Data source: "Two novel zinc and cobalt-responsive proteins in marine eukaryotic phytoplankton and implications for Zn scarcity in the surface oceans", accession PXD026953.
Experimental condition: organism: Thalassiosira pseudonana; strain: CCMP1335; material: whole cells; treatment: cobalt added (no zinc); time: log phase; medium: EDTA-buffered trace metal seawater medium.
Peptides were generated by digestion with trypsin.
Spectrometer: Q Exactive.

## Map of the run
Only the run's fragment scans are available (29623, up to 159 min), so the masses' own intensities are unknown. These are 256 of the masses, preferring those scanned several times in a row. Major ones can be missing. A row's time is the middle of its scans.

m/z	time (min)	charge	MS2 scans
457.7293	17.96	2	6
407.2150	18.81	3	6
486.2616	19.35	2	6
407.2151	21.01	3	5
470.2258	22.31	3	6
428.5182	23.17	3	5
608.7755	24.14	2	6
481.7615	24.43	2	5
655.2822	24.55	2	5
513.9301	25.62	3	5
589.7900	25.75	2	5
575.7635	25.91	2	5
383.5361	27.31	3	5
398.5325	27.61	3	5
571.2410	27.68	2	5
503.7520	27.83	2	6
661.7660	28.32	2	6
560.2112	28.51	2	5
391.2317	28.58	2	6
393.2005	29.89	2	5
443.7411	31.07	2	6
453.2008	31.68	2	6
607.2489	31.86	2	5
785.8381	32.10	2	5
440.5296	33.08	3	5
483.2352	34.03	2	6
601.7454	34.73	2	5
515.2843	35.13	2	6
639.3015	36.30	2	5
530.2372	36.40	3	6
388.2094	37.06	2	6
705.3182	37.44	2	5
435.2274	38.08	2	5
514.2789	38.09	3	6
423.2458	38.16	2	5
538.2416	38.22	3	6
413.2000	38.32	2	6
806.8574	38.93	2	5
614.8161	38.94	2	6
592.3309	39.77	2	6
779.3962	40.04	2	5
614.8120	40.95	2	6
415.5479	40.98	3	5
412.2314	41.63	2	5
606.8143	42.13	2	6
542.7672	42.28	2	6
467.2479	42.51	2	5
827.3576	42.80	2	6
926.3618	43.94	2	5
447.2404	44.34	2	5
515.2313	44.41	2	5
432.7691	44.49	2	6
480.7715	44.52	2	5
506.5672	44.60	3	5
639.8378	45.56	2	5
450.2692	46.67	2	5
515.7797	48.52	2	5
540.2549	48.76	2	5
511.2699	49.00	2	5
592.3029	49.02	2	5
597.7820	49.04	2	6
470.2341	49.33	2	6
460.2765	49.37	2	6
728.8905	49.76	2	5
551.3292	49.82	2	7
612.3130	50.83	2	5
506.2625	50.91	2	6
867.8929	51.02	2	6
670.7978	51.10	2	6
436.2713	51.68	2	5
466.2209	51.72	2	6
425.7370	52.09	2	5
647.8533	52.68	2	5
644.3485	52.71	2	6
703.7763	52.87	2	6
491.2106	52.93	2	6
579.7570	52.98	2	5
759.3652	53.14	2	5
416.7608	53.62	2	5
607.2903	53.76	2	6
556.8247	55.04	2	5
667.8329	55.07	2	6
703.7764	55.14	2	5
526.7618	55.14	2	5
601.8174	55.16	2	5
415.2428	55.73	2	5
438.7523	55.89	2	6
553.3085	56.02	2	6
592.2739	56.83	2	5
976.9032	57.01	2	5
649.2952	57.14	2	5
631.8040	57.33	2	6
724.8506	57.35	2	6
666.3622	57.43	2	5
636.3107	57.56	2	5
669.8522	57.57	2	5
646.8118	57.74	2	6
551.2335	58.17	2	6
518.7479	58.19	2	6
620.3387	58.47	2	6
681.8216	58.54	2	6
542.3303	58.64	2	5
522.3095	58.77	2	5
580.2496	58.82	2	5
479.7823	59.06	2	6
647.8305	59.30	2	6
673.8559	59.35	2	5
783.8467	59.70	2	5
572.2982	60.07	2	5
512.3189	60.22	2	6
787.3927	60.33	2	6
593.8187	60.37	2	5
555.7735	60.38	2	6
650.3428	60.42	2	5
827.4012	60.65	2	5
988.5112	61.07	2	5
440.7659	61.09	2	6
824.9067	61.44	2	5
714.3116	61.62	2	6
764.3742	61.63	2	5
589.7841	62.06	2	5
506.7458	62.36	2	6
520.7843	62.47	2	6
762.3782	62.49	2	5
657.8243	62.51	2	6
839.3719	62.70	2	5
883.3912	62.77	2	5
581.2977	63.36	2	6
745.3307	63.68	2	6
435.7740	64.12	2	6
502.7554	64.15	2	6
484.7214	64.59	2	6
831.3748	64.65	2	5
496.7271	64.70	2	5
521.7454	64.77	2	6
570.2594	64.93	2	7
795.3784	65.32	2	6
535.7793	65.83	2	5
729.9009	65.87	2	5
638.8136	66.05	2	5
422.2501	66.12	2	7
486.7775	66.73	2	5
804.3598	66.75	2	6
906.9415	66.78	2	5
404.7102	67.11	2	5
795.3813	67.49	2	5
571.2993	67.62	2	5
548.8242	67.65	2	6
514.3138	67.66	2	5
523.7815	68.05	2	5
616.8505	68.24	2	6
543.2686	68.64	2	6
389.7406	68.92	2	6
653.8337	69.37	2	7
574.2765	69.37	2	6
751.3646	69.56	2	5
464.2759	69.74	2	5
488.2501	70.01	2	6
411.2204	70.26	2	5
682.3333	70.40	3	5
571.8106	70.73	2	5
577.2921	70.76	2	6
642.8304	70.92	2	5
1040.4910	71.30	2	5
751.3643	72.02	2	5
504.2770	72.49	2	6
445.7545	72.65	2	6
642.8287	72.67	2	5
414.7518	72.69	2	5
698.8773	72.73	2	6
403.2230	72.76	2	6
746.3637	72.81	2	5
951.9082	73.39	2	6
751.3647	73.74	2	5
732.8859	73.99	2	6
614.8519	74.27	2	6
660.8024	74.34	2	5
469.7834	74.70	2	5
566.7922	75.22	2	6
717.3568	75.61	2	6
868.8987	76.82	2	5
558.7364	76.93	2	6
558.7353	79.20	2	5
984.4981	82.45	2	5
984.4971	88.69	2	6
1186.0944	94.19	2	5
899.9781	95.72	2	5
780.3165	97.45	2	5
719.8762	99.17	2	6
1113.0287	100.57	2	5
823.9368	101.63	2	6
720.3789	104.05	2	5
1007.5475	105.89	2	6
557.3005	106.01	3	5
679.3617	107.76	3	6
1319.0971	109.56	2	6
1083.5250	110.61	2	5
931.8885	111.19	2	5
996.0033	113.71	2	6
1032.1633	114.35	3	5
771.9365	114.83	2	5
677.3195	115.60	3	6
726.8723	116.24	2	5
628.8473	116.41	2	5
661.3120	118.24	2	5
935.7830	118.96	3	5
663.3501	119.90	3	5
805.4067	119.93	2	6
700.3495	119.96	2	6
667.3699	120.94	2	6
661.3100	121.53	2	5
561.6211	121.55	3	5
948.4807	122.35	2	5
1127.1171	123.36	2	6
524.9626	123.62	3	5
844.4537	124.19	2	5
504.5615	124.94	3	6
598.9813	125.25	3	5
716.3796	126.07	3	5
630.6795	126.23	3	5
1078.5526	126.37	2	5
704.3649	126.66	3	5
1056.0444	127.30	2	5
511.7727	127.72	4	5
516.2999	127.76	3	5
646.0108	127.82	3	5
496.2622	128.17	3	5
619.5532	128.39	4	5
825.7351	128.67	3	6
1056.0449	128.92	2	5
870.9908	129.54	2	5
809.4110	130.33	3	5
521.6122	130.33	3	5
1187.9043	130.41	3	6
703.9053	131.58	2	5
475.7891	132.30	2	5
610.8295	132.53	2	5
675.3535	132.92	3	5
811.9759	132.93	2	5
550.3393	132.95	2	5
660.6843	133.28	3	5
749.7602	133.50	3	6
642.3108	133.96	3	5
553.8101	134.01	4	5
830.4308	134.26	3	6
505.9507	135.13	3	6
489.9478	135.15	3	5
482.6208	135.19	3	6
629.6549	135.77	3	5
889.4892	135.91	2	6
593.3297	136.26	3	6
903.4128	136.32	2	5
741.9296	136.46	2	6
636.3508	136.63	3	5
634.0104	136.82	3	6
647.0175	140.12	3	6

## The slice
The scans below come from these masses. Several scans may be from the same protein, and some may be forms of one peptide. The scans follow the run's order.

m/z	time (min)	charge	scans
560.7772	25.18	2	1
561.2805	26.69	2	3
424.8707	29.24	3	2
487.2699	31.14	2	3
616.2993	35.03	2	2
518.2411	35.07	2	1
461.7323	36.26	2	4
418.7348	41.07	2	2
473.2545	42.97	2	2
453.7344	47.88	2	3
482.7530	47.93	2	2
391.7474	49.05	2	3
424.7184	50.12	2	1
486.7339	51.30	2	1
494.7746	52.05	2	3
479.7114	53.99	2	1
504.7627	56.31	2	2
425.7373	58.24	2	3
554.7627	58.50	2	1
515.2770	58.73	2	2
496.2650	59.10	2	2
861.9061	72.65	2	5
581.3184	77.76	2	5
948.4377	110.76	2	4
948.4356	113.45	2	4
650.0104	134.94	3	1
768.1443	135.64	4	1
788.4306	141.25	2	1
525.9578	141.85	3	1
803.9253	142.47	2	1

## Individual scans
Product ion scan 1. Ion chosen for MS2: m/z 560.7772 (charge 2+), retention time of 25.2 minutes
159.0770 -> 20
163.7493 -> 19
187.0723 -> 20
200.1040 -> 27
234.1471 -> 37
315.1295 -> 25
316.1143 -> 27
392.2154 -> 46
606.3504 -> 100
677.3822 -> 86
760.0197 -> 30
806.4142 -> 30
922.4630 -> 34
Annotated peaks: y2 (234.1471), y4 (392.2154), y6 (606.3504), y7 (677.3822), y8 (806.4142), b3 (200.1040), b4 (315.1295), int(SA) (159.0770), int(AD) (187.0723), int(ADE) (316.1143)
Possible peptides:
- AGADEATISASK (confident)
Protein: ABC1 atypical kinase-like domain-containing protein (THAPSDRAFT_37294, B8CCN5, Thalassiosira pseudonana)

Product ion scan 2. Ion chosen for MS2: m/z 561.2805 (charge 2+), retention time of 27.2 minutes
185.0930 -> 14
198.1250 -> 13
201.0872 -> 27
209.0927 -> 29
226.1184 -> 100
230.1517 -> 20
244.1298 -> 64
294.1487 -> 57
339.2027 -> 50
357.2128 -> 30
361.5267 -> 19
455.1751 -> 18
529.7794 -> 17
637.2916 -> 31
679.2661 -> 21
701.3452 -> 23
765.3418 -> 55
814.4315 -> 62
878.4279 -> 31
Annotated peaks: y2 (294.1487), y5 (637.2916), y6 (765.3418), y7 (878.4279), b2 (244.1298), b3 (357.2128), y2-CH4SO (230.1517), y6-CH4SO (701.3452), y7-CH4SO (814.4315), b2-H2O (226.1184), b3-H2O (339.2027)
Possible peptides:
- DKLQDEVM[+15.9949]K (confident)
Protein: Small ribosomal subunit protein uS5 (RS2, B8C8V8, Thalassiosira pseudonana)

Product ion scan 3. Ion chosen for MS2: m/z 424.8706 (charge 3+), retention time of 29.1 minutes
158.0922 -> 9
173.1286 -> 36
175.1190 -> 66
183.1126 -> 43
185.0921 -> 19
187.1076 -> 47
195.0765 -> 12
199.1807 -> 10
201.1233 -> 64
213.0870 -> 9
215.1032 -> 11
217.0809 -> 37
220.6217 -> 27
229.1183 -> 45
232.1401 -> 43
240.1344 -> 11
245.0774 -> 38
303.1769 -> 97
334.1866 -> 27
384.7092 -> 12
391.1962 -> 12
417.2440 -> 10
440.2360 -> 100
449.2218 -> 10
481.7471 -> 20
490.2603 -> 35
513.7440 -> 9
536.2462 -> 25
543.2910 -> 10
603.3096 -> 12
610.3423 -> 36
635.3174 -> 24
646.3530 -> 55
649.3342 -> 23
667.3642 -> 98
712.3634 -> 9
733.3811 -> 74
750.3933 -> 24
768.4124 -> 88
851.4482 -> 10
Annotated peaks: y1 (175.1190), y2 (232.1401), y3 (303.1769), y4 (440.2360), y4^2+ (220.6217), y6 (610.3423), y7 (667.3642), y7^2+ (334.1866), y8 (768.4124), y8^2+ (384.7092), b2 (229.1183), y1-NH3 (158.0922), y8-H2O (750.3933), y9-CH4SO (851.4482), y9-H2O^2+ (449.2218), y10-H2O^2+ (513.7440), a2 (201.1233), int(DE-CO) (217.0809), int(DE) (245.0774)
Possible peptides:
- LDEM[+15.9949]TGGLHAGR (confident)
Protein: V-type proton ATPase subunit a (THAPSDRAFT_40728, B8C2N9, Thalassiosira pseudonana)

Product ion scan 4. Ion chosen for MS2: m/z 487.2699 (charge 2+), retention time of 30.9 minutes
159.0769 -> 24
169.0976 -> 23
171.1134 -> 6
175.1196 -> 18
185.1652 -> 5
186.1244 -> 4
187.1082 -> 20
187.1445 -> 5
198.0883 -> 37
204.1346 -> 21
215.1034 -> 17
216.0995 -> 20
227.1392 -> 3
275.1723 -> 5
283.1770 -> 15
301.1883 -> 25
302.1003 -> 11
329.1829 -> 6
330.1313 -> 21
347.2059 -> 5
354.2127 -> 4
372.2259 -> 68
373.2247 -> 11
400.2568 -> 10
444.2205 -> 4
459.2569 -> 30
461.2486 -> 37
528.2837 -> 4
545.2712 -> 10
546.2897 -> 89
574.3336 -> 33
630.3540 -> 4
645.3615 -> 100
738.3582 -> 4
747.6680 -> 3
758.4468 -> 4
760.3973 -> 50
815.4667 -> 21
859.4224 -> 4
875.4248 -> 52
Annotated peaks: y2 (204.1346), y3 (275.1723), y4 (372.2259), y5 (459.2569), y6 (546.2897), y7 (645.3615), y8 (758.4468), y9 (815.4667), b2 (159.0769), b3 (216.0995), b4 (329.1829), y2-H2O (186.1244), y2-NH3 (187.1082), y4-H2O (354.2127), y6-H2O (528.2837), b3-H2O (198.0883), a4 (301.1883), int(PA) (169.0976), int(GL) (171.1134)
Possible peptides:
- GTGLVSSPAGK (confident)
Protein: Small ribosomal subunit protein uS5 (RS2, B8C8V8, Thalassiosira pseudonana)

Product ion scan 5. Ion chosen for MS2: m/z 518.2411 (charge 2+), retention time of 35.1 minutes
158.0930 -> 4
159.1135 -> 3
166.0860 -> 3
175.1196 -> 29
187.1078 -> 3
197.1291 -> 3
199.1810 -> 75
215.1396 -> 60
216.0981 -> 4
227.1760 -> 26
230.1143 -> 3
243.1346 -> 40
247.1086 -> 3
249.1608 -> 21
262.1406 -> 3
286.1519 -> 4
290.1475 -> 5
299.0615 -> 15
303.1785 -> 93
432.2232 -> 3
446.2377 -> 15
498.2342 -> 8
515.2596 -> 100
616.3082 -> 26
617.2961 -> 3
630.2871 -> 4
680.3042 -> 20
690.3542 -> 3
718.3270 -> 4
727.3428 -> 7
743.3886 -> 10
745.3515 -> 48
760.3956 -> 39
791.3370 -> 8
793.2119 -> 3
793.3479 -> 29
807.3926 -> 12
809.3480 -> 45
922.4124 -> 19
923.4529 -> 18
Annotated peaks: y1 (175.1196), y2 (303.1785), y4 (515.2596), y5 (630.2871), y6 (793.3479), b2 (243.1346), y1-NH3 (158.0930), y2-NH3 (286.1519), y4-NH3 (498.2342), a2 (215.1396)
Possible peptides:
- IEYDPDQR (confident)
Protein: Heat shock protein Hsp90 (THAPSDRAFT_22766, B8C311, Thalassiosira pseudonana)

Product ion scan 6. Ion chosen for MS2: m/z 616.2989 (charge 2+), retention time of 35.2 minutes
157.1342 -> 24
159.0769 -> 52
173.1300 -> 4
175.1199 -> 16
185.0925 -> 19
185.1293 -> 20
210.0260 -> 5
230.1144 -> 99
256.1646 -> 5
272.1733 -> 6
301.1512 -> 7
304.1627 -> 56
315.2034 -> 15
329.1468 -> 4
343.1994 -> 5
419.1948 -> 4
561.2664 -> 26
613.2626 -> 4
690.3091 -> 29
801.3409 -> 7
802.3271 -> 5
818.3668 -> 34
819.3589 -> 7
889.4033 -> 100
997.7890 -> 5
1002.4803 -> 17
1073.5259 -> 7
Annotated peaks: y1 (175.1199), y2 (304.1627), y3 (419.1948), y5 (561.2664), y6 (690.3091), y7 (818.3668), y8 (889.4033), y9 (1002.4803), y10 (1073.5259), b2 (159.0769), b3 (230.1144), b4 (343.1994), y7-NH3 (801.3409), a4 (315.2034), int(AI-CO) (157.1342), int(AI) (185.1293), int(AAI) (256.1646), int(AQE) (329.1468)
Possible peptides:
- SAAIAQEAADER (confident)
Protein: TPM domain-containing protein (THAPSDRAFT_3233, B8BX72, Thalassiosira pseudonana)

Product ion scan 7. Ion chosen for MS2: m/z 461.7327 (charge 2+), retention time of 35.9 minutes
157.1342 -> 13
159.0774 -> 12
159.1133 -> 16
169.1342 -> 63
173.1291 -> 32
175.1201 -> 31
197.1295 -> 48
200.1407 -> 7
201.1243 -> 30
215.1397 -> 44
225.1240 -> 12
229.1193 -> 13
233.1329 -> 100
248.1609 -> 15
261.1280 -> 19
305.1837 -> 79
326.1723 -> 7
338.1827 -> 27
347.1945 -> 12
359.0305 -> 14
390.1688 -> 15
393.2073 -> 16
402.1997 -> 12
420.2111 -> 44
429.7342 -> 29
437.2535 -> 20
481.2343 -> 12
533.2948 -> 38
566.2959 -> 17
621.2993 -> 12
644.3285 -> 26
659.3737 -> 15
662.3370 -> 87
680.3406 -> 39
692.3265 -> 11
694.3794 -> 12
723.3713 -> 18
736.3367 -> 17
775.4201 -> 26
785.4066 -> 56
Annotated peaks: y2 (248.1609), y3 (305.1837), y4 (420.2111), y5 (533.2948), y6 (662.3370), y7 (775.4201), b2 (261.1280), b3 (390.1688), y4-H2O (402.1997), y6-H2O (644.3285), b2-CH4SO (197.1295), b3-CH4SO (326.1723), a2 (233.1329), p-CH4SO^2+ (429.7342), int(GT) (159.0774), int(ID-CO) (201.1243), int(ID) (229.1193)
Possible peptides:
- M[+15.9949]IEIDGTK (confident)
Protein: phosphopyruvate hydratase (ENO2, B8C355, Thalassiosira pseudonana)

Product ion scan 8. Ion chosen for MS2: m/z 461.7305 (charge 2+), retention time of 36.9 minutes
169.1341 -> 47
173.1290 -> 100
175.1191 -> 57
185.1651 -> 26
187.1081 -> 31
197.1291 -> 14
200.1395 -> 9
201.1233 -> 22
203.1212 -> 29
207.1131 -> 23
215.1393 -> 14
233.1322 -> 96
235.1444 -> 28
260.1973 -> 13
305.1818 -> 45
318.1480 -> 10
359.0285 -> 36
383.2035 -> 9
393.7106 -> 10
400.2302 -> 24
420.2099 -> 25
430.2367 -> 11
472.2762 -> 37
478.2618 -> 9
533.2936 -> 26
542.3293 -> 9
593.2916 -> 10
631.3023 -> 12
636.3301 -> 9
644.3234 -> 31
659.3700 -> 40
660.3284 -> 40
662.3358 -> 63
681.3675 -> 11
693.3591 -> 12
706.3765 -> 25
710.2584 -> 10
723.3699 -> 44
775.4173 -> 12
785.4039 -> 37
Same precursor as scan 7. The peaks in common include that scan's y3, y4, y5, y6 and y7.
Annotated peaks: y3 (305.1818), y4 (420.2099), y5 (533.2936), y6 (662.3358), y7 (775.4173), y6-H2O (644.3234), b2-CH4SO (197.1291), a2 (233.1322)
Possible peptides:
- M[+15.9949]IEIDGTK (confident)
Protein: phosphopyruvate hydratase (ENO2, B8C355, Thalassiosira pseudonana)

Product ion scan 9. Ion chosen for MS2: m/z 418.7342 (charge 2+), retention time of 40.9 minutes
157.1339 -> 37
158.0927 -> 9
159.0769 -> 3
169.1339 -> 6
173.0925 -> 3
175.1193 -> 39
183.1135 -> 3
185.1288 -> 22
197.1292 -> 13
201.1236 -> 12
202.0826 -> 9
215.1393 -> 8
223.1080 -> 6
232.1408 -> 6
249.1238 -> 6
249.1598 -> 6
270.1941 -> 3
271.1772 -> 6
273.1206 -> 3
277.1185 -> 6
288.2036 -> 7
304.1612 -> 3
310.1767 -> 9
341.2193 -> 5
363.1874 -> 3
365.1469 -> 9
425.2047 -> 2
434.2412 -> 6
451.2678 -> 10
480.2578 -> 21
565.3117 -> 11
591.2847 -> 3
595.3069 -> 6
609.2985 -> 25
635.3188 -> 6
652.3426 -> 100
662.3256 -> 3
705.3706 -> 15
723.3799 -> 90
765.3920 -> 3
Annotated peaks: y1 (175.1193), y2 (288.2036), y3 (451.2678), y4 (565.3117), y5 (652.3426), y6 (723.3799), b2 (185.1288), y1-NH3 (158.0927), y2-H2O (270.1941), y2-NH3 (271.1772), y3-NH3 (434.2412), y5-NH3 (635.3188), y6-H2O (705.3706), a2 (157.1339), int(AS) (159.0769), int(SN) (202.0826), int(ASN) (273.1206), int(SNY) (365.1469)
Possible peptides:
- IASNYLR (confident)
Protein: assimilatory sulfite reductase (ferredoxin) (THAPSDRAFT_270365, B8BZI8, Thalassiosira pseudonana)

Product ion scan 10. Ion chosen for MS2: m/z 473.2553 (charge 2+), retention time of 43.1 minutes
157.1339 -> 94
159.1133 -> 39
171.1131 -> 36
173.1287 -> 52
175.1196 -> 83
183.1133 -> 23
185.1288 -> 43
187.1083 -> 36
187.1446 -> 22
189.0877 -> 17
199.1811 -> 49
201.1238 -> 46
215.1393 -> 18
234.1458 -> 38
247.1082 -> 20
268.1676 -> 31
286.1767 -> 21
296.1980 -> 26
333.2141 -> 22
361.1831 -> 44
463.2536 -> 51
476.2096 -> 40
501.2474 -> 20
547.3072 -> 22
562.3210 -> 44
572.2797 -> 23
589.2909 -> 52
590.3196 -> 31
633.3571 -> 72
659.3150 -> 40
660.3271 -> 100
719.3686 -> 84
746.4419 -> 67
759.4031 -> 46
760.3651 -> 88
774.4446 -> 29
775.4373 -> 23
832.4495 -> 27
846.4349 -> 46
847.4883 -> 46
Annotated peaks: y1 (175.1196), y3 (361.1831), y4 (476.2096), y5 (589.2909), y6 (660.3271), y7 (759.4031), y8 (846.4349), b2 (187.1083), b3 (286.1767), b3-H2O (268.1676), a2 (159.1133)
Possible peptides:
- VSVAIDADR (confident)
Protein: Chitin-binding type-3 domain-containing protein (THAPSDRAFT_bd1880, B8LEM7, Thalassiosira pseudonana)

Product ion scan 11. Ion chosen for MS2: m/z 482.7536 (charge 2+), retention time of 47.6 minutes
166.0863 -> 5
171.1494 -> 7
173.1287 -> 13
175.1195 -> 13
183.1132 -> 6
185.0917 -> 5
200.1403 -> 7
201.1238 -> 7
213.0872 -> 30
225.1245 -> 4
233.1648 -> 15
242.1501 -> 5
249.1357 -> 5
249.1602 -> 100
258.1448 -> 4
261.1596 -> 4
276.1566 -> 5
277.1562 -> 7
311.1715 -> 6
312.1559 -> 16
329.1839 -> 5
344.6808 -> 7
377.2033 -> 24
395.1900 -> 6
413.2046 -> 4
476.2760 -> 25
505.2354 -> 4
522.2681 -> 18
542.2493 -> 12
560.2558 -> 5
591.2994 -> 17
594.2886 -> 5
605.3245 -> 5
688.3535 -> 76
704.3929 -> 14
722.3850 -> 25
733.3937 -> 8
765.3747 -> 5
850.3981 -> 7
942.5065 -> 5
Annotated peaks: y2 (276.1566), y3 (377.2033), y4 (476.2760), y5 (591.2994), y6 (688.3535), y6^2+ (344.6808), b2 (277.1562), y2-H2O (258.1448), a2 (249.1602), int(VT-CO) (173.1287), int(VT-H2O) (183.1132), int(PD-CO) (185.0917), int(VT) (201.1238), int(PD) (213.0872), int(PDV) (312.1559), int(PDVT) (413.2046), int(PDVTE) (542.2493)
Possible peptides:
- YLPDVTEK (confident)
Protein: fumarate hydratase (FUM1, B8C0H3, Thalassiosira pseudonana)

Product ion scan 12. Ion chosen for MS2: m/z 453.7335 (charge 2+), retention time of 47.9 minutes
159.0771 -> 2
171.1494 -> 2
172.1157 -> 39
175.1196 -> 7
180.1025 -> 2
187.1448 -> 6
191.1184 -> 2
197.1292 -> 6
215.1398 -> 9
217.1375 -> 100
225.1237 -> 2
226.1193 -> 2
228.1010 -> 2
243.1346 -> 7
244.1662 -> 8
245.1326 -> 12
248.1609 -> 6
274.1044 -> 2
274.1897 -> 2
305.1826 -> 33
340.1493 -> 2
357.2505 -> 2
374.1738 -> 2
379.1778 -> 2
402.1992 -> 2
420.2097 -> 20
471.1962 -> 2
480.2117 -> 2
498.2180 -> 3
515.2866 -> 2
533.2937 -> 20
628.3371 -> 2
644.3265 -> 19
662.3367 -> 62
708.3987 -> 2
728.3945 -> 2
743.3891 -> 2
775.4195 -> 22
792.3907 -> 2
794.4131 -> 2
Compared with scan 8, this peptide measures about 15.99 Da lighter. The peaks in common include that scan's y3, y4, y5, y6 and y7.
Annotated peaks: y2 (248.1609), y3 (305.1826), y4 (420.2097), y5 (533.2937), y6 (662.3367), y7 (775.4195), b2 (245.1326), b3 (374.1738), y4-H2O (402.1992), y5-H2O (515.2866), y6-H2O (644.3265), a2 (217.1375), int(GT) (159.0771), int(IE-CO) (215.1398), int(IE-H2O) (225.1237), int(IE) (243.1346), int(DGT) (274.1044)
Possible peptides:
- MIEIDGTK (confident)
Protein: phosphopyruvate hydratase (ENO2, B8C355, Thalassiosira pseudonana)

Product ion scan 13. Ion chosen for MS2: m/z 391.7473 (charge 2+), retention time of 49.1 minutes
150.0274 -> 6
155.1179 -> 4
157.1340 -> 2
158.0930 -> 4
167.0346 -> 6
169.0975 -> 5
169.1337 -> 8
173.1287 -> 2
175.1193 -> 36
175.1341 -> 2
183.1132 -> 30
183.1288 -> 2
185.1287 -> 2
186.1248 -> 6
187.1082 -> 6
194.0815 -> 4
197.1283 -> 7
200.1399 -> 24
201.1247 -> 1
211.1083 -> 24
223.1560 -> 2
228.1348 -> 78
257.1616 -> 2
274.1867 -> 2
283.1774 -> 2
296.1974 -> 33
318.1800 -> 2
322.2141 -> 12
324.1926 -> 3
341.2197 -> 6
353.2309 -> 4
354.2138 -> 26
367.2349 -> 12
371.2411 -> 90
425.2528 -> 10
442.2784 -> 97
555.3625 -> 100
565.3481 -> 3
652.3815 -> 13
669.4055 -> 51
Annotated peaks: y1 (175.1193), y2 (274.1867), y3 (371.2411), y4 (442.2784), y5 (555.3625), y6 (669.4055), b2 (228.1348), b3 (341.2197), y1-NH3 (158.0930), y2-NH3 (257.1616), y3-H2O (353.2309), y3-NH3 (354.2138), y4-NH3 (425.2528), y6-NH3 (652.3815), b2-NH3 (211.1083), b3-NH3 (324.1926), a2 (200.1399), int(IA-CO) (157.1340), int(AP) (169.0975), int(PV-CO) (169.1337), int(IA) (185.1287), int(PV) (197.1283)
Possible peptides:
- LNIAPVR (confident)
Protein: Small ribosomal subunit protein uS5 (RS2, B8C8V8, Thalassiosira pseudonana)

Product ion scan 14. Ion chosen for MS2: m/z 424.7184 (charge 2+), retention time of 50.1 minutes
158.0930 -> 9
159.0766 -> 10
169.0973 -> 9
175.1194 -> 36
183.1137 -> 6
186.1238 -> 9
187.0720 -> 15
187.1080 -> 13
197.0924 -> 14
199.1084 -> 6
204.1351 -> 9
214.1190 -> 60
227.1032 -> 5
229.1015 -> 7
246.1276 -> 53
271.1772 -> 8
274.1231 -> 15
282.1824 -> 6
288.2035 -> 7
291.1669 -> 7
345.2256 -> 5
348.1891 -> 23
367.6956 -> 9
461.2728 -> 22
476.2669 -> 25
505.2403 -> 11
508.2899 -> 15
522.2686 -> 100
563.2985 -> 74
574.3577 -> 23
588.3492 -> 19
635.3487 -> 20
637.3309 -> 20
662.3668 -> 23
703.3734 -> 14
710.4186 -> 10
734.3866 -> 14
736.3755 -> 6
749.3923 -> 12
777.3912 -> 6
Annotated peaks: y1 (175.1194), y2 (288.2035), y4 (476.2669), y5 (563.2985), y6 (662.3668), y7 (777.3912), b2 (187.0720), y1-NH3 (158.0930), y2-NH3 (271.1772), a2 (159.0766)
Possible peptides:
- ADVSGMLR (confident)
Protein: V-type proton ATPase subunit a (THAPSDRAFT_40728, B8C2N9, Thalassiosira pseudonana)
Looks chimeric with: C[+57.0215]LILGSGK/2 at m/z 424.24, with y2 (204.1351), b2 (274.1231), y3 (291.1669), y4 (348.1891), y5 (461.2728), y6 (574.3577)

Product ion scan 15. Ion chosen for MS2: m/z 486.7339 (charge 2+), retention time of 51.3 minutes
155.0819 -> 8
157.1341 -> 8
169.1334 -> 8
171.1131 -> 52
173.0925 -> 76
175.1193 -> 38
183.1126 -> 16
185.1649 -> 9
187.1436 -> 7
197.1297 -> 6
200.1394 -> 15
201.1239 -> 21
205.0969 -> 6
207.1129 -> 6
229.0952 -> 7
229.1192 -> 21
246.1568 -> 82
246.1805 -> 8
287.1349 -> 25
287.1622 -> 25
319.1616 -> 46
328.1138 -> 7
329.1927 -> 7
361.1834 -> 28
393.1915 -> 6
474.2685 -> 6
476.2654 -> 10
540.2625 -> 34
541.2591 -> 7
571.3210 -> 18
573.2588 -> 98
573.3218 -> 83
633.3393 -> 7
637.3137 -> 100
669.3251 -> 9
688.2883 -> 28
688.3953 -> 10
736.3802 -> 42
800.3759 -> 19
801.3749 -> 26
Annotated peaks: y1 (175.1193), y2 (246.1568), y3 (393.1915), y4 (540.2625), y5 (637.3137), y5^2+ (319.1616), y6 (800.3759), b2 (173.0925), y3-CH4SO (329.1927), y4-CH4SO (476.2654), y5-CH4SO^2+ (287.1622), y6-CH4SO (736.3802), b2-H2O (155.0819)
Possible peptides:
- TAYPFM[+15.9949]AR (confident)
Protein: assimilatory sulfite reductase (ferredoxin) (THAPSDRAFT_270365, B8BZI8, Thalassiosira pseudonana)

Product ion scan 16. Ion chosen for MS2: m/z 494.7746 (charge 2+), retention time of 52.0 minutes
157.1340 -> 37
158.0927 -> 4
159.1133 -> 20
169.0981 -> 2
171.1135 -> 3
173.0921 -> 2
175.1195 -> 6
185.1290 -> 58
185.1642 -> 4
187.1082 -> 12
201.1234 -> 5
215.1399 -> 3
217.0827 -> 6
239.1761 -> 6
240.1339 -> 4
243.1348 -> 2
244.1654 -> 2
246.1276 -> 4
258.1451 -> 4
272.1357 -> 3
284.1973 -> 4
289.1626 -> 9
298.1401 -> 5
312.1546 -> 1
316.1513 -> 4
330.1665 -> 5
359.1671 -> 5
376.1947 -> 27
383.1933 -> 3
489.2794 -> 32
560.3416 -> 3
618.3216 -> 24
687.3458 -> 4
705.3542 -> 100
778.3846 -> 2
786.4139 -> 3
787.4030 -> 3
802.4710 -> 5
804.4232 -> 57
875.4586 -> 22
Annotated peaks: y1 (175.1195), y3 (289.1626), y4 (376.1947), y5 (489.2794), y6 (618.3216), y7 (705.3542), y8 (804.4232), y9 (875.4586), b2 (185.1290), b3 (284.1973), y1-NH3 (158.0927), y3-NH3 (272.1357), y4-NH3 (359.1671), y7-H2O (687.3458), y8-H2O (786.4139), y8-NH3 (787.4030), a2 (157.1340), int(VS-CO) (159.1133), int(VS-H2O) (169.0981), int(AV) (171.1135), int(VS) (187.1082), int(LS) (201.1234), int(EL-CO) (215.1399), int(SE) (217.0827), int(AVS-H2O) (240.1339), int(EL) (243.1348), int(AVS) (258.1451), int(VSE-H2O) (298.1401), int(SEL-H2O) (312.1546), int(VSE) (316.1513), int(SEL) (330.1665)
Possible peptides:
- LAVSELSGGR (confident)
Protein: V-type proton ATPase subunit a (THAPSDRAFT_40728, B8C2N9, Thalassiosira pseudonana)

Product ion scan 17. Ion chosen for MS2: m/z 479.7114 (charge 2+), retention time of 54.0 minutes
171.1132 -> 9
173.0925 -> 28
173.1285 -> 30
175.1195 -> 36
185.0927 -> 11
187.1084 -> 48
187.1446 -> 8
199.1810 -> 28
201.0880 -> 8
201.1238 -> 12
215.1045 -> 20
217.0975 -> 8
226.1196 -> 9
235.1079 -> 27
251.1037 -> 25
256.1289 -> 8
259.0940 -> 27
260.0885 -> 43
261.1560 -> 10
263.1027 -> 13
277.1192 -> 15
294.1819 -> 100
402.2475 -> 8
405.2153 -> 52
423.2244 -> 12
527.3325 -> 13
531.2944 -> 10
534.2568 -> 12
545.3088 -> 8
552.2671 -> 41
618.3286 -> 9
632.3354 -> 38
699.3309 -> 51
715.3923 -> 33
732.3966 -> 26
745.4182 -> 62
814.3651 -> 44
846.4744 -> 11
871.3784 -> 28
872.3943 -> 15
Annotated peaks: y2 (294.1819), y3 (423.2244), y4 (552.2671), y5 (699.3309), y6 (814.3651), y7 (871.3784), b3 (260.0885), y3-H2O (405.2153), y4-H2O (534.2568)
Possible peptides:
- SGDFEEFK (confident)
Protein: SAP domain-containing protein (THAPSDRAFT_3621, B8BYA7, Thalassiosira pseudonana)

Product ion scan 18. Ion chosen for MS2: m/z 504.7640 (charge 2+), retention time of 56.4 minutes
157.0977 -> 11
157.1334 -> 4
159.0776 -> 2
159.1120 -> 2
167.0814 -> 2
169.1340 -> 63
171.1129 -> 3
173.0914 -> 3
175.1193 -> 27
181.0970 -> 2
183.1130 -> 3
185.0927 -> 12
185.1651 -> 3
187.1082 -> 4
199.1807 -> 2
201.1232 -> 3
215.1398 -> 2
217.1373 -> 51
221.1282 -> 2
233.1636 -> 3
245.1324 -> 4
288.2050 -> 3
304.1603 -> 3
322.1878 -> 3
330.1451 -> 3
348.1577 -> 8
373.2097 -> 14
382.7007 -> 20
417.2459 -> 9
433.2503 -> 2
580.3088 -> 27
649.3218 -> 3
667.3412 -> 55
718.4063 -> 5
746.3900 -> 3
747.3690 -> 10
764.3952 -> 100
Annotated peaks: y1 (175.1193), y2 (304.1603), y3 (417.2459), y4 (580.3088), y5 (667.3412), y6 (764.3952), y6^2+ (382.7007), b2 (245.1324), y6-H2O (746.3900), y6-NH3 (747.3690), a2 (217.1373), int(PS-CO) (157.0977), int(PS-H2O) (167.0814), int(PS) (185.0927), int(PSY-H2O) (330.1451), int(PSY) (348.1577)
Possible peptides:
- IMPSYIER (confident)
Protein: assimilatory sulfite reductase (ferredoxin) (THAPSDRAFT_270365, B8BZI8, Thalassiosira pseudonana)

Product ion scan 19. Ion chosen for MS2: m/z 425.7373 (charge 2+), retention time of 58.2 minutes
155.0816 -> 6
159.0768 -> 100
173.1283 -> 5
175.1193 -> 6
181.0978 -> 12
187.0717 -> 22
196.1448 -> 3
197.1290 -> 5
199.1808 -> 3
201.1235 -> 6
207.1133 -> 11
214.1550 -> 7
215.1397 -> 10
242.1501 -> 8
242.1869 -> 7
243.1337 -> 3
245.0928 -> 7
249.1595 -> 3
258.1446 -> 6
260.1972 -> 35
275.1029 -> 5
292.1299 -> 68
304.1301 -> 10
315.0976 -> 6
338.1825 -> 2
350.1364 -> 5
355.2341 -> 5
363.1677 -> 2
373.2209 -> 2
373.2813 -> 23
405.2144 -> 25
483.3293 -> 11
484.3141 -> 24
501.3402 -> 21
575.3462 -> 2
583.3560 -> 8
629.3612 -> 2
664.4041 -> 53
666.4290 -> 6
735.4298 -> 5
Annotated peaks: y2 (260.1972), y3 (373.2813), y4 (501.3402), y5 (664.4041), b2 (187.0717), b3 (350.1364), y2-H2O (242.1869), y4-H2O (483.3293), y4-NH3 (484.3141), a2 (159.0768), int(QI-CO) (214.1550), int(QI) (242.1501), int(YQ) (292.1299), int(QIL) (355.2341), int(AYQ) (363.1677), int(YQI) (405.2144)
Possible peptides:
- DAYQILK (confident)
Protein: assimilatory sulfite reductase (ferredoxin) (THAPSDRAFT_270365, B8BZI8, Thalassiosira pseudonana)

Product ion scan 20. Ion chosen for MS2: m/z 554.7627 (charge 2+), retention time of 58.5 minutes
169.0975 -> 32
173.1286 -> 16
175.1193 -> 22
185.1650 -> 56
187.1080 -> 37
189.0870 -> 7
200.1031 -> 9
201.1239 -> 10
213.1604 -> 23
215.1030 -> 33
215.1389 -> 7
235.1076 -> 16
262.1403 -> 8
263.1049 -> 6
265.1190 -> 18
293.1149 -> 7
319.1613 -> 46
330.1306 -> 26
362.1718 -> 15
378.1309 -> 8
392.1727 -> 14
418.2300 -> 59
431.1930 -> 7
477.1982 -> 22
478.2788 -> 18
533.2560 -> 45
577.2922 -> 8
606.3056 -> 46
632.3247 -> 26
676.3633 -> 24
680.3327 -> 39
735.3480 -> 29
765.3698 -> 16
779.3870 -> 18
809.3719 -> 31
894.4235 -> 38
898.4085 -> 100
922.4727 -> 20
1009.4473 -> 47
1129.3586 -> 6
Annotated peaks: y2 (262.1403), y3 (319.1613), y4 (418.2300), y5 (533.2560), y6 (632.3247), y7 (779.3870), y8 (894.4235), y9 (1009.4473), b2 (215.1030), b3 (330.1306), b4 (477.1982), a2 (187.1080), int(DFV) (362.1718), int(DDF) (378.1309)
Possible peptides:
- VDDFVDVGDK (confident)
Protein: Gamma carbonic anhydrase family protein (THAPSDRAFT_31046, B8BQV4, Thalassiosira pseudonana)

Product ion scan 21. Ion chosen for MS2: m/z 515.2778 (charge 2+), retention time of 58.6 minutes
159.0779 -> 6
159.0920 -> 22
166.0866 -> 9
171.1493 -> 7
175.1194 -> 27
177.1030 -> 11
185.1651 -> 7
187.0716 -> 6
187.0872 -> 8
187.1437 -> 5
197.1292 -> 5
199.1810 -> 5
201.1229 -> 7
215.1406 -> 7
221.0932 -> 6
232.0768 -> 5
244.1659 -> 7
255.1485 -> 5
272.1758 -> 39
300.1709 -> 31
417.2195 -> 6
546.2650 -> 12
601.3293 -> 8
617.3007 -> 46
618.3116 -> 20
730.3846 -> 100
Annotated peaks: y1 (175.1194), y3 (417.2195), y4 (546.2650), y5 (617.3007), y6 (730.3846), b2 (300.1709), a2 (272.1758), Imm-W (159.0920)
Possible peptides:
- IWLAEQNR (confident)
Protein: SAP domain-containing protein (THAPSDRAFT_3621, B8BYA7, Thalassiosira pseudonana)

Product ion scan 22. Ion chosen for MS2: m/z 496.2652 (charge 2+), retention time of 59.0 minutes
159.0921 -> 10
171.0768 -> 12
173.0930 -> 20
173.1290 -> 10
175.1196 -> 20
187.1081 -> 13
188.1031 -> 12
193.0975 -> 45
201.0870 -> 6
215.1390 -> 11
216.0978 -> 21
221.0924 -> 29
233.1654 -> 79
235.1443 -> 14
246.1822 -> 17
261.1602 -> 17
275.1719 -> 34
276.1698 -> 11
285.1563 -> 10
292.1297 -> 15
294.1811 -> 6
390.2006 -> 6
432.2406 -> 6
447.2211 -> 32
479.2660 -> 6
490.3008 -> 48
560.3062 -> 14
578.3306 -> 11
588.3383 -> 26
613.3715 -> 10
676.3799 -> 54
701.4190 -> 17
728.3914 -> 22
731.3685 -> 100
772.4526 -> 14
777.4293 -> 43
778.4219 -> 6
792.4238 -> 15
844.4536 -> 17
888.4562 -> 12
Annotated peaks: y3 (275.1719), y4 (390.2006), y5 (447.2211), y6 (560.3062), y8 (731.3685), y9 (844.4536), b2 (261.1602), a2 (233.1654), int(LGN) (285.1563)
Possible peptides:
- FLGNLGDGAK (confident)
Protein: Gamma carbonic anhydrase family protein (THAPSDRAFT_31046, B8BQV4, Thalassiosira pseudonana)

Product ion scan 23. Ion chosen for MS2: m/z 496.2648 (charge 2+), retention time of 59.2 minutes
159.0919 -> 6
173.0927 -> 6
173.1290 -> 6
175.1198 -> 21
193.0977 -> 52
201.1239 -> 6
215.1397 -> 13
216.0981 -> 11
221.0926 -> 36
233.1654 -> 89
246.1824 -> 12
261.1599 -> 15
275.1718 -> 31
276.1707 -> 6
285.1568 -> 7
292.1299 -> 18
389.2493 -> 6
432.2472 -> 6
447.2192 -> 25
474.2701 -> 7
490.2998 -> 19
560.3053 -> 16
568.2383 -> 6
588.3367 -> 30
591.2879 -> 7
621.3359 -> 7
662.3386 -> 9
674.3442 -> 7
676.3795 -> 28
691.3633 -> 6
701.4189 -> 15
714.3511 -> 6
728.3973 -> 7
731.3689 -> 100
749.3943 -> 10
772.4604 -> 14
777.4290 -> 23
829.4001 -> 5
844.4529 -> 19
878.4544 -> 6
The same precursor as scan 22 and at about the same time. Shared peaks include scan 22's b2, y3, y5, y6, y8 and y9.
Annotated peaks: y3 (275.1718), y5 (447.2192), y6 (560.3053), y7 (674.3442), y8 (731.3689), y9 (844.4529), b2 (261.1599), y2-NH3 (201.1239), a2 (233.1654), int(LGN) (285.1568)
Possible peptides:
- FLGNLGDGAK (confident)
Protein: Gamma carbonic anhydrase family protein (THAPSDRAFT_31046, B8BQV4, Thalassiosira pseudonana)

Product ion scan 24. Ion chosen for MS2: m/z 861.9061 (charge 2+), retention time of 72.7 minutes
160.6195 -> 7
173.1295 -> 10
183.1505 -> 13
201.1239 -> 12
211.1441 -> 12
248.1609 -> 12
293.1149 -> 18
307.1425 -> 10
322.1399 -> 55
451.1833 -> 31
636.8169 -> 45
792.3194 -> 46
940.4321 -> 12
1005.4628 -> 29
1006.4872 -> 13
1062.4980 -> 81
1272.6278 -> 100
Annotated peaks: y2 (248.1609), y9 (1005.4628), y10 (1062.4980), y12 (1272.6278), y12^2+ (636.8169), b3 (322.1399), b4 (451.1833), int(PL-CO) (183.1505), int(PL) (211.1441), int(YE) (293.1149)
Possible peptides:
- TGYEPLGPNSDSAWTK (probable)
Protein: Chitin-binding type-3 domain-containing protein (THAPSDRAFT_bd1880, B8LEM7, Thalassiosira pseudonana)

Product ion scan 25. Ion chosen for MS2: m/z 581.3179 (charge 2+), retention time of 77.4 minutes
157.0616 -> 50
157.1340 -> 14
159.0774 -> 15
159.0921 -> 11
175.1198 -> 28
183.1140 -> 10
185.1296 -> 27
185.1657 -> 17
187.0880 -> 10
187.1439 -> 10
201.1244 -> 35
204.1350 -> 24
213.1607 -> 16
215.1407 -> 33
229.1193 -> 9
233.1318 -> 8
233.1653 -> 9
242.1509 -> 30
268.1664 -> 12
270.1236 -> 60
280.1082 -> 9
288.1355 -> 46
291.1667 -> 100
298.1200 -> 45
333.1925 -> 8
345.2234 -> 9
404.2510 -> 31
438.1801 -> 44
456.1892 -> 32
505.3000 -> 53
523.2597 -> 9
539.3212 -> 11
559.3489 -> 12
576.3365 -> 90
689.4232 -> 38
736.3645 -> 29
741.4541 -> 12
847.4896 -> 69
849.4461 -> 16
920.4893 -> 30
Annotated peaks: y2 (204.1350), y3 (291.1667), y4 (404.2510), y5 (505.3000), y6 (576.3365), y7 (689.4232), y9 (847.4896), b2-NH3 (298.1200), b4-NH3 (456.1892), int(LA-CO) (157.1340), int(GT) (159.0774), int(IS-H2O) (183.1140), int(LA) (185.1296), int(TL-CO) (187.1439), int(IS) (201.1244), int(TL) (215.1407), Imm-W (159.0921)
Possible peptides:
- QWGTLATISGK (confident)
Protein: Early light induced protein (LHL1, B7FNY6, Phaeodactylum tricornutum)

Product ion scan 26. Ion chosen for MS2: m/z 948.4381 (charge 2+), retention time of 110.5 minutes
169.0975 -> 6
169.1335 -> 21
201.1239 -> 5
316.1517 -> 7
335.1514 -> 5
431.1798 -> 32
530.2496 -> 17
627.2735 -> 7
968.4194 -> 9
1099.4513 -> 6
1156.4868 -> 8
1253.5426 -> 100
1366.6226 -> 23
Annotated peaks: b2 (201.1239), b3 (316.1517), b4 (431.1798), b5 (530.2496)
Possible peptides:
- SLDDVQC[+57.0215]EKDTSWRR picked at isotope +1 (likely)
Protein: RING-type domain-containing protein (CDEB00056_LOCUS6042, A0A7S3Q0C2, Chaetoceros debilis), if the peptide is right

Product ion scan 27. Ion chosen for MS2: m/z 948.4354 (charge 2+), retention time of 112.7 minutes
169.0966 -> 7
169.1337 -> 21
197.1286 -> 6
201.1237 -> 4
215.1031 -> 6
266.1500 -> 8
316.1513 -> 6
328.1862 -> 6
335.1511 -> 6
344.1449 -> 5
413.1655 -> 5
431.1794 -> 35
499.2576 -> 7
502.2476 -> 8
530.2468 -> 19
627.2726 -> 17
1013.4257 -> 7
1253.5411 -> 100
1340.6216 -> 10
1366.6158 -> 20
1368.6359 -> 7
Annotated peaks: b2 (201.1237), b3 (316.1513), b4 (431.1794), b5 (530.2468), b4-H2O (413.1655), a5 (502.2476), int(LDD) (344.1449)
Possible peptides:
- SLDDVQC[+57.0215]EKDTSWRR picked at isotope +1 (possible)
- SLDDVQ[+0.9840]C[+57.0215]EKDTSWRR (unlikely)
A deamidated peptide is hard to tell from a heavier isotope of the unmodified one.
Protein: RING-type domain-containing protein (CDEB00056_LOCUS6042, A0A7S3Q0C2, Chaetoceros debilis), if the peptide is right

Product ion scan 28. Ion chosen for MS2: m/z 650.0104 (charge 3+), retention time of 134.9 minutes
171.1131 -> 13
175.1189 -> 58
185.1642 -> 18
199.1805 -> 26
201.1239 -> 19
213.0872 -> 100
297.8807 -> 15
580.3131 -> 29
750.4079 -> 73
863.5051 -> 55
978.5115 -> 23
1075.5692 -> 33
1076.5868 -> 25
Annotated peaks: y1 (175.1189), y4 (580.3131), y6 (750.4079), y7 (863.5051), y8 (978.5115), y9 (1075.5692), a2 (185.1642), int(VA) (171.1131), int(IS) (201.1239), int(PD) (213.0872)
Possible peptides:
- VISNM[+15.9949]GALAPDLVAYLER (probable)
Protein: Uncharacterized protein (THAPSDRAFT_24506, B8CAF5, Thalassiosira pseudonana)

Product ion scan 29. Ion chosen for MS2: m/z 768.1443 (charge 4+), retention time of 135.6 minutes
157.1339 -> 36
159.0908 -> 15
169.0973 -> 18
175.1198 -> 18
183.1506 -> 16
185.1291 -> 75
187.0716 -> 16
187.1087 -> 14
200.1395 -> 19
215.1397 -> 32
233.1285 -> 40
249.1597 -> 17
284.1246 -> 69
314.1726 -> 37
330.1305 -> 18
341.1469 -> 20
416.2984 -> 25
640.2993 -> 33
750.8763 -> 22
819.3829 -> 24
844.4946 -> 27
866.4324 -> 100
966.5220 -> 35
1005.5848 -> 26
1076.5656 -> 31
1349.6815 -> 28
Annotated peaks: y1 (175.1198), y3 (416.2984), y7 (844.4946), y12 (1349.6815), y16^2+ (866.4324), b2 (185.1291), b3 (314.1726), b10 (966.5220), y3-NH3^2+ (200.1395), a2 (157.1339), int(AP) (169.0973), int(DA) (187.0716), int(SV) (187.1087), int(DAP) (284.1246), int(PGDA) (341.1469)
Possible peptides:
- IAEIAKPGDAIADAPADVGM[+15.9949]DSVAELDKLR picked at isotope +2 (probable)
Protein: Succinate dehydrogenase [ubiquinone] flavoprotein subunit, mitochondrial (THAPSDRAFT_42475, B8CCT7, Thalassiosira pseudonana)

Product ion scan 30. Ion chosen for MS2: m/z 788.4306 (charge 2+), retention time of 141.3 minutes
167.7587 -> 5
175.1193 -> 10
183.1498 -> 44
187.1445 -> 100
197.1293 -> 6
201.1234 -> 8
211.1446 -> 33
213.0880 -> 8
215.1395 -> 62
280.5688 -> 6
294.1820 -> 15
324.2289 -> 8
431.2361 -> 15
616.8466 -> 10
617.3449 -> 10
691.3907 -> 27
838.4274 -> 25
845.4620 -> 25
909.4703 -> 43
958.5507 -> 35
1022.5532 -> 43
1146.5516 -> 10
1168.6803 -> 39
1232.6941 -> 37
Annotated peaks: y1 (175.1193), y3 (431.2361), y5 (691.3907), y6 (838.4274), y7 (909.4703), y8 (1022.5532), y10 (1232.6941), y10^2+ (616.8466), b2 (215.1395), y7-CH4SO (845.4620), y8-CH4SO (958.5507), y10-CH4SO (1168.6803), b2-H2O (197.1293), a2 (187.1445), int(PI-CO) (183.1498), int(PI) (211.1446), int(PIL) (324.2289), y10^2+ 13C (617.3449)
Possible peptides:
- TLEPILAM[+15.9949]FIQQR (confident)
Protein: assimilatory sulfite reductase (ferredoxin) (THAPSDRAFT_270365, B8BZI8, Thalassiosira pseudonana)

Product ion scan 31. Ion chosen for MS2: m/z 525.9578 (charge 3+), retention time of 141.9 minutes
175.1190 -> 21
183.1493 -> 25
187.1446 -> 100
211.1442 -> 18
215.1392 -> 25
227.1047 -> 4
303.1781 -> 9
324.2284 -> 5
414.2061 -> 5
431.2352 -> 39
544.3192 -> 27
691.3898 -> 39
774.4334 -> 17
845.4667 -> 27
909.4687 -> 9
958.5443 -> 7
Same neutral mass as scan 30, in a different charge state. Shared peaks include that scan's b2, y1, y3, y5 and y7.
Annotated peaks: y1 (175.1190), y2 (303.1781), y3 (431.2352), y4 (544.3192), y5 (691.3898), y7 (909.4687), b2 (215.1392), y3-NH3 (414.2061), y7-CH4SO (845.4667), y8-CH4SO (958.5443), a2 (187.1446), int(PI-CO) (183.1493), int(PI) (211.1442), int(EP) (227.1047), int(PIL) (324.2284)
Possible peptides:
- TLEPILAM[+15.9949]FIQQR (confident)
Protein: assimilatory sulfite reductase (ferredoxin) (THAPSDRAFT_270365, B8BZI8, Thalassiosira pseudonana)

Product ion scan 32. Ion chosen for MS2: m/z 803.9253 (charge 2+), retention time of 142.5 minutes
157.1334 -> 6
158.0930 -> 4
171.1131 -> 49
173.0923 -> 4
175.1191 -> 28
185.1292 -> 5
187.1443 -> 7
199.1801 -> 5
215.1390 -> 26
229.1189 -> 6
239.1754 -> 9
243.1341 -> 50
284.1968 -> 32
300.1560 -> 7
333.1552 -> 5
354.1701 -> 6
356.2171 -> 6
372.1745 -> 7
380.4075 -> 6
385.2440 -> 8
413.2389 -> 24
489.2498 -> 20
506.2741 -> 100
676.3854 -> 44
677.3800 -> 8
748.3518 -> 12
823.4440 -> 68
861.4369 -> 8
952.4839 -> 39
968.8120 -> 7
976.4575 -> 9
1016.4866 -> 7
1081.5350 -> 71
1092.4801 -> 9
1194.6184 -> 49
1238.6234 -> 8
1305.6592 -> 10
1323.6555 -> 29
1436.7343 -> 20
Annotated peaks: y1 (175.1191), y4 (506.2741), y6 (676.3854), y7 (823.4440), y8 (952.4839), y9 (1081.5350), y10 (1194.6184), y11 (1323.6555), y12 (1436.7343), b2 (171.1131), b3 (284.1968), b4 (413.2389), y1-NH3 (158.0930), y4-NH3 (489.2498), y11-H2O (1305.6592), a4 (385.2440), int(LE-CO) (215.1390), int(LE) (243.1341), int(LEL) (356.2171), int(ELE) (372.1745)
Possible peptides:
- AVLELEEFGLPFSR (confident)
Protein: Succinate dehydrogenase [ubiquinone] flavoprotein subunit, mitochondrial (THAPSDRAFT_42475, B8CCT7, Thalassiosira pseudonana)

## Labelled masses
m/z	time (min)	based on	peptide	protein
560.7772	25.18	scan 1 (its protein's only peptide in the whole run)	AGADEATISASK	ABC1 atypical kinase-like domain-containing protein (B8CCN5) (rests on one peptide)
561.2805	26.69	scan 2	DKLQDEVM[+15.9949]K	RS2
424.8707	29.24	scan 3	LDEM[+15.9949]TGGLHAGR	V-type proton ATPase subunit a (B8C2N9)
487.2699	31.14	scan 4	GTGLVSSPAGK	RS2
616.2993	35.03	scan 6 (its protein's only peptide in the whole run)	SAAIAQEAADER	TPM domain-containing protein (B8BX72) (rests on one peptide)
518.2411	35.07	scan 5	IEYDPDQR	Heat shock protein Hsp90 (B8C311)
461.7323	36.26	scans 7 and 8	M[+15.9949]IEIDGTK	ENO2
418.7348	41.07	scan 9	IASNYLR	assimilatory sulfite reductase (ferredoxin) (B8BZI8)
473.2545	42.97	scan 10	VSVAIDADR	Chitin-binding type-3 domain-containing protein (B8LEM7)
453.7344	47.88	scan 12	MIEIDGTK	ENO2
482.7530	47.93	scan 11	YLPDVTEK	FUM1
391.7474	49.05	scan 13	LNIAPVR	RS2
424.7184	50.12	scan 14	ADVSGMLR	V-type proton ATPase subunit a (B8C2N9)
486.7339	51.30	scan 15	TAYPFM[+15.9949]AR	assimilatory sulfite reductase (ferredoxin) (B8BZI8)
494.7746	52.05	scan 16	LAVSELSGGR	V-type proton ATPase subunit a (B8C2N9)
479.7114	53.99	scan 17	SGDFEEFK	SAP domain-containing protein (B8BYA7)
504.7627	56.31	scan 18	IMPSYIER	assimilatory sulfite reductase (ferredoxin) (B8BZI8)
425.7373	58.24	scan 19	DAYQILK	assimilatory sulfite reductase (ferredoxin) (B8BZI8)
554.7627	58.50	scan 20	VDDFVDVGDK	Gamma carbonic anhydrase family protein (B8BQV4)
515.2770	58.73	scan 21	IWLAEQNR	SAP domain-containing protein (B8BYA7)
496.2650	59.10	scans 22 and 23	FLGNLGDGAK	Gamma carbonic anhydrase family protein (B8BQV4)
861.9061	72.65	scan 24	TGYEPLGPNSDSAWTK	Chitin-binding type-3 domain-containing protein (B8LEM7)
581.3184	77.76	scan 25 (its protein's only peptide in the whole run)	QWGTLATISGK	LHL1 (rests on one peptide)
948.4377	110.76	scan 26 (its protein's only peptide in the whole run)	SLDDVQC[+57.0215]EKDTSWRR picked at isotope +1 (uncertain)	RING-type domain-containing protein (A0A7S3Q0C2), if the peptide is right (rests on one peptide)
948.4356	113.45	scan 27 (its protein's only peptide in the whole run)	SLDDVQC[+57.0215]EKDTSWRR picked at isotope +1 (only a guess)	RING-type domain-containing protein (A0A7S3Q0C2), if the peptide is right (rests on one peptide)
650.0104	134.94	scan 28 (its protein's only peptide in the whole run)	VISNM[+15.9949]GALAPDLVAYLER	Uncharacterized protein (B8CAF5) (rests on one peptide)
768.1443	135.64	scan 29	IAEIAKPGDAIADAPADVGM[+15.9949]DSVAELDKLR picked at isotope +2	Succinate dehydrogenase [ubiquinone] flavoprotein subunit, mitochondrial (B8CCT7)
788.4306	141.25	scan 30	TLEPILAM[+15.9949]FIQQR	assimilatory sulfite reductase (ferredoxin) (B8BZI8)
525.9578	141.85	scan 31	TLEPILAM[+15.9949]FIQQR	assimilatory sulfite reductase (ferredoxin) (B8BZI8)
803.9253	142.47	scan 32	AVLELEEFGLPFSR	Succinate dehydrogenase [ubiquinone] flavoprotein subunit, mitochondrial (B8CCT7)

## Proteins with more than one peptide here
- Scans 2, 4 and 13: 3 peptides of Small ribosomal subunit protein uS5 (RS2, B8C8V8, Thalassiosira pseudonana). These scans cover residues 83-91, 143-149 and 184-194 of its 262 residues.
- Scans 3, 14 and 16: 3 peptides of V-type proton ATPase subunit a (THAPSDRAFT_40728, B8C2N9, Thalassiosira pseudonana). These scans cover residues 148-157, 329-336 and 452-463 of its 813 residues.
- Scans 9, 15, 18, 19, 30 and 31: 5 peptides of assimilatory sulfite reductase (ferredoxin) (THAPSDRAFT_270365, B8BZI8, Thalassiosira pseudonana). These scans cover residues 110-116, 133-139, 559-566, 623-630 and 639-651 of its 683 residues.
- Scans 10 and 24: 2 peptides of Chitin-binding type-3 domain-containing protein (THAPSDRAFT_bd1880, B8LEM7, Thalassiosira pseudonana). These scans cover residues 234-249 and 290-298 of its 591 residues.
- Scans 17 and 21: 2 peptides of SAP domain-containing protein (THAPSDRAFT_3621, B8BYA7, Thalassiosira pseudonana). These scans cover residues 399-406 and 436-443 of its 815 residues.
- Scans 20, 22 and 23: 2 peptides of Gamma carbonic anhydrase family protein (THAPSDRAFT_31046, B8BQV4, Thalassiosira pseudonana). These scans cover residues 98-107 and 147-156 of its 176 residues.
- Scans 29 and 32: 2 peptides of Succinate dehydrogenase [ubiquinone] flavoprotein subunit, mitochondrial (THAPSDRAFT_42475, B8CCT7, Thalassiosira pseudonana). These scans cover residues 132-145 and 461-490 of its 637 residues.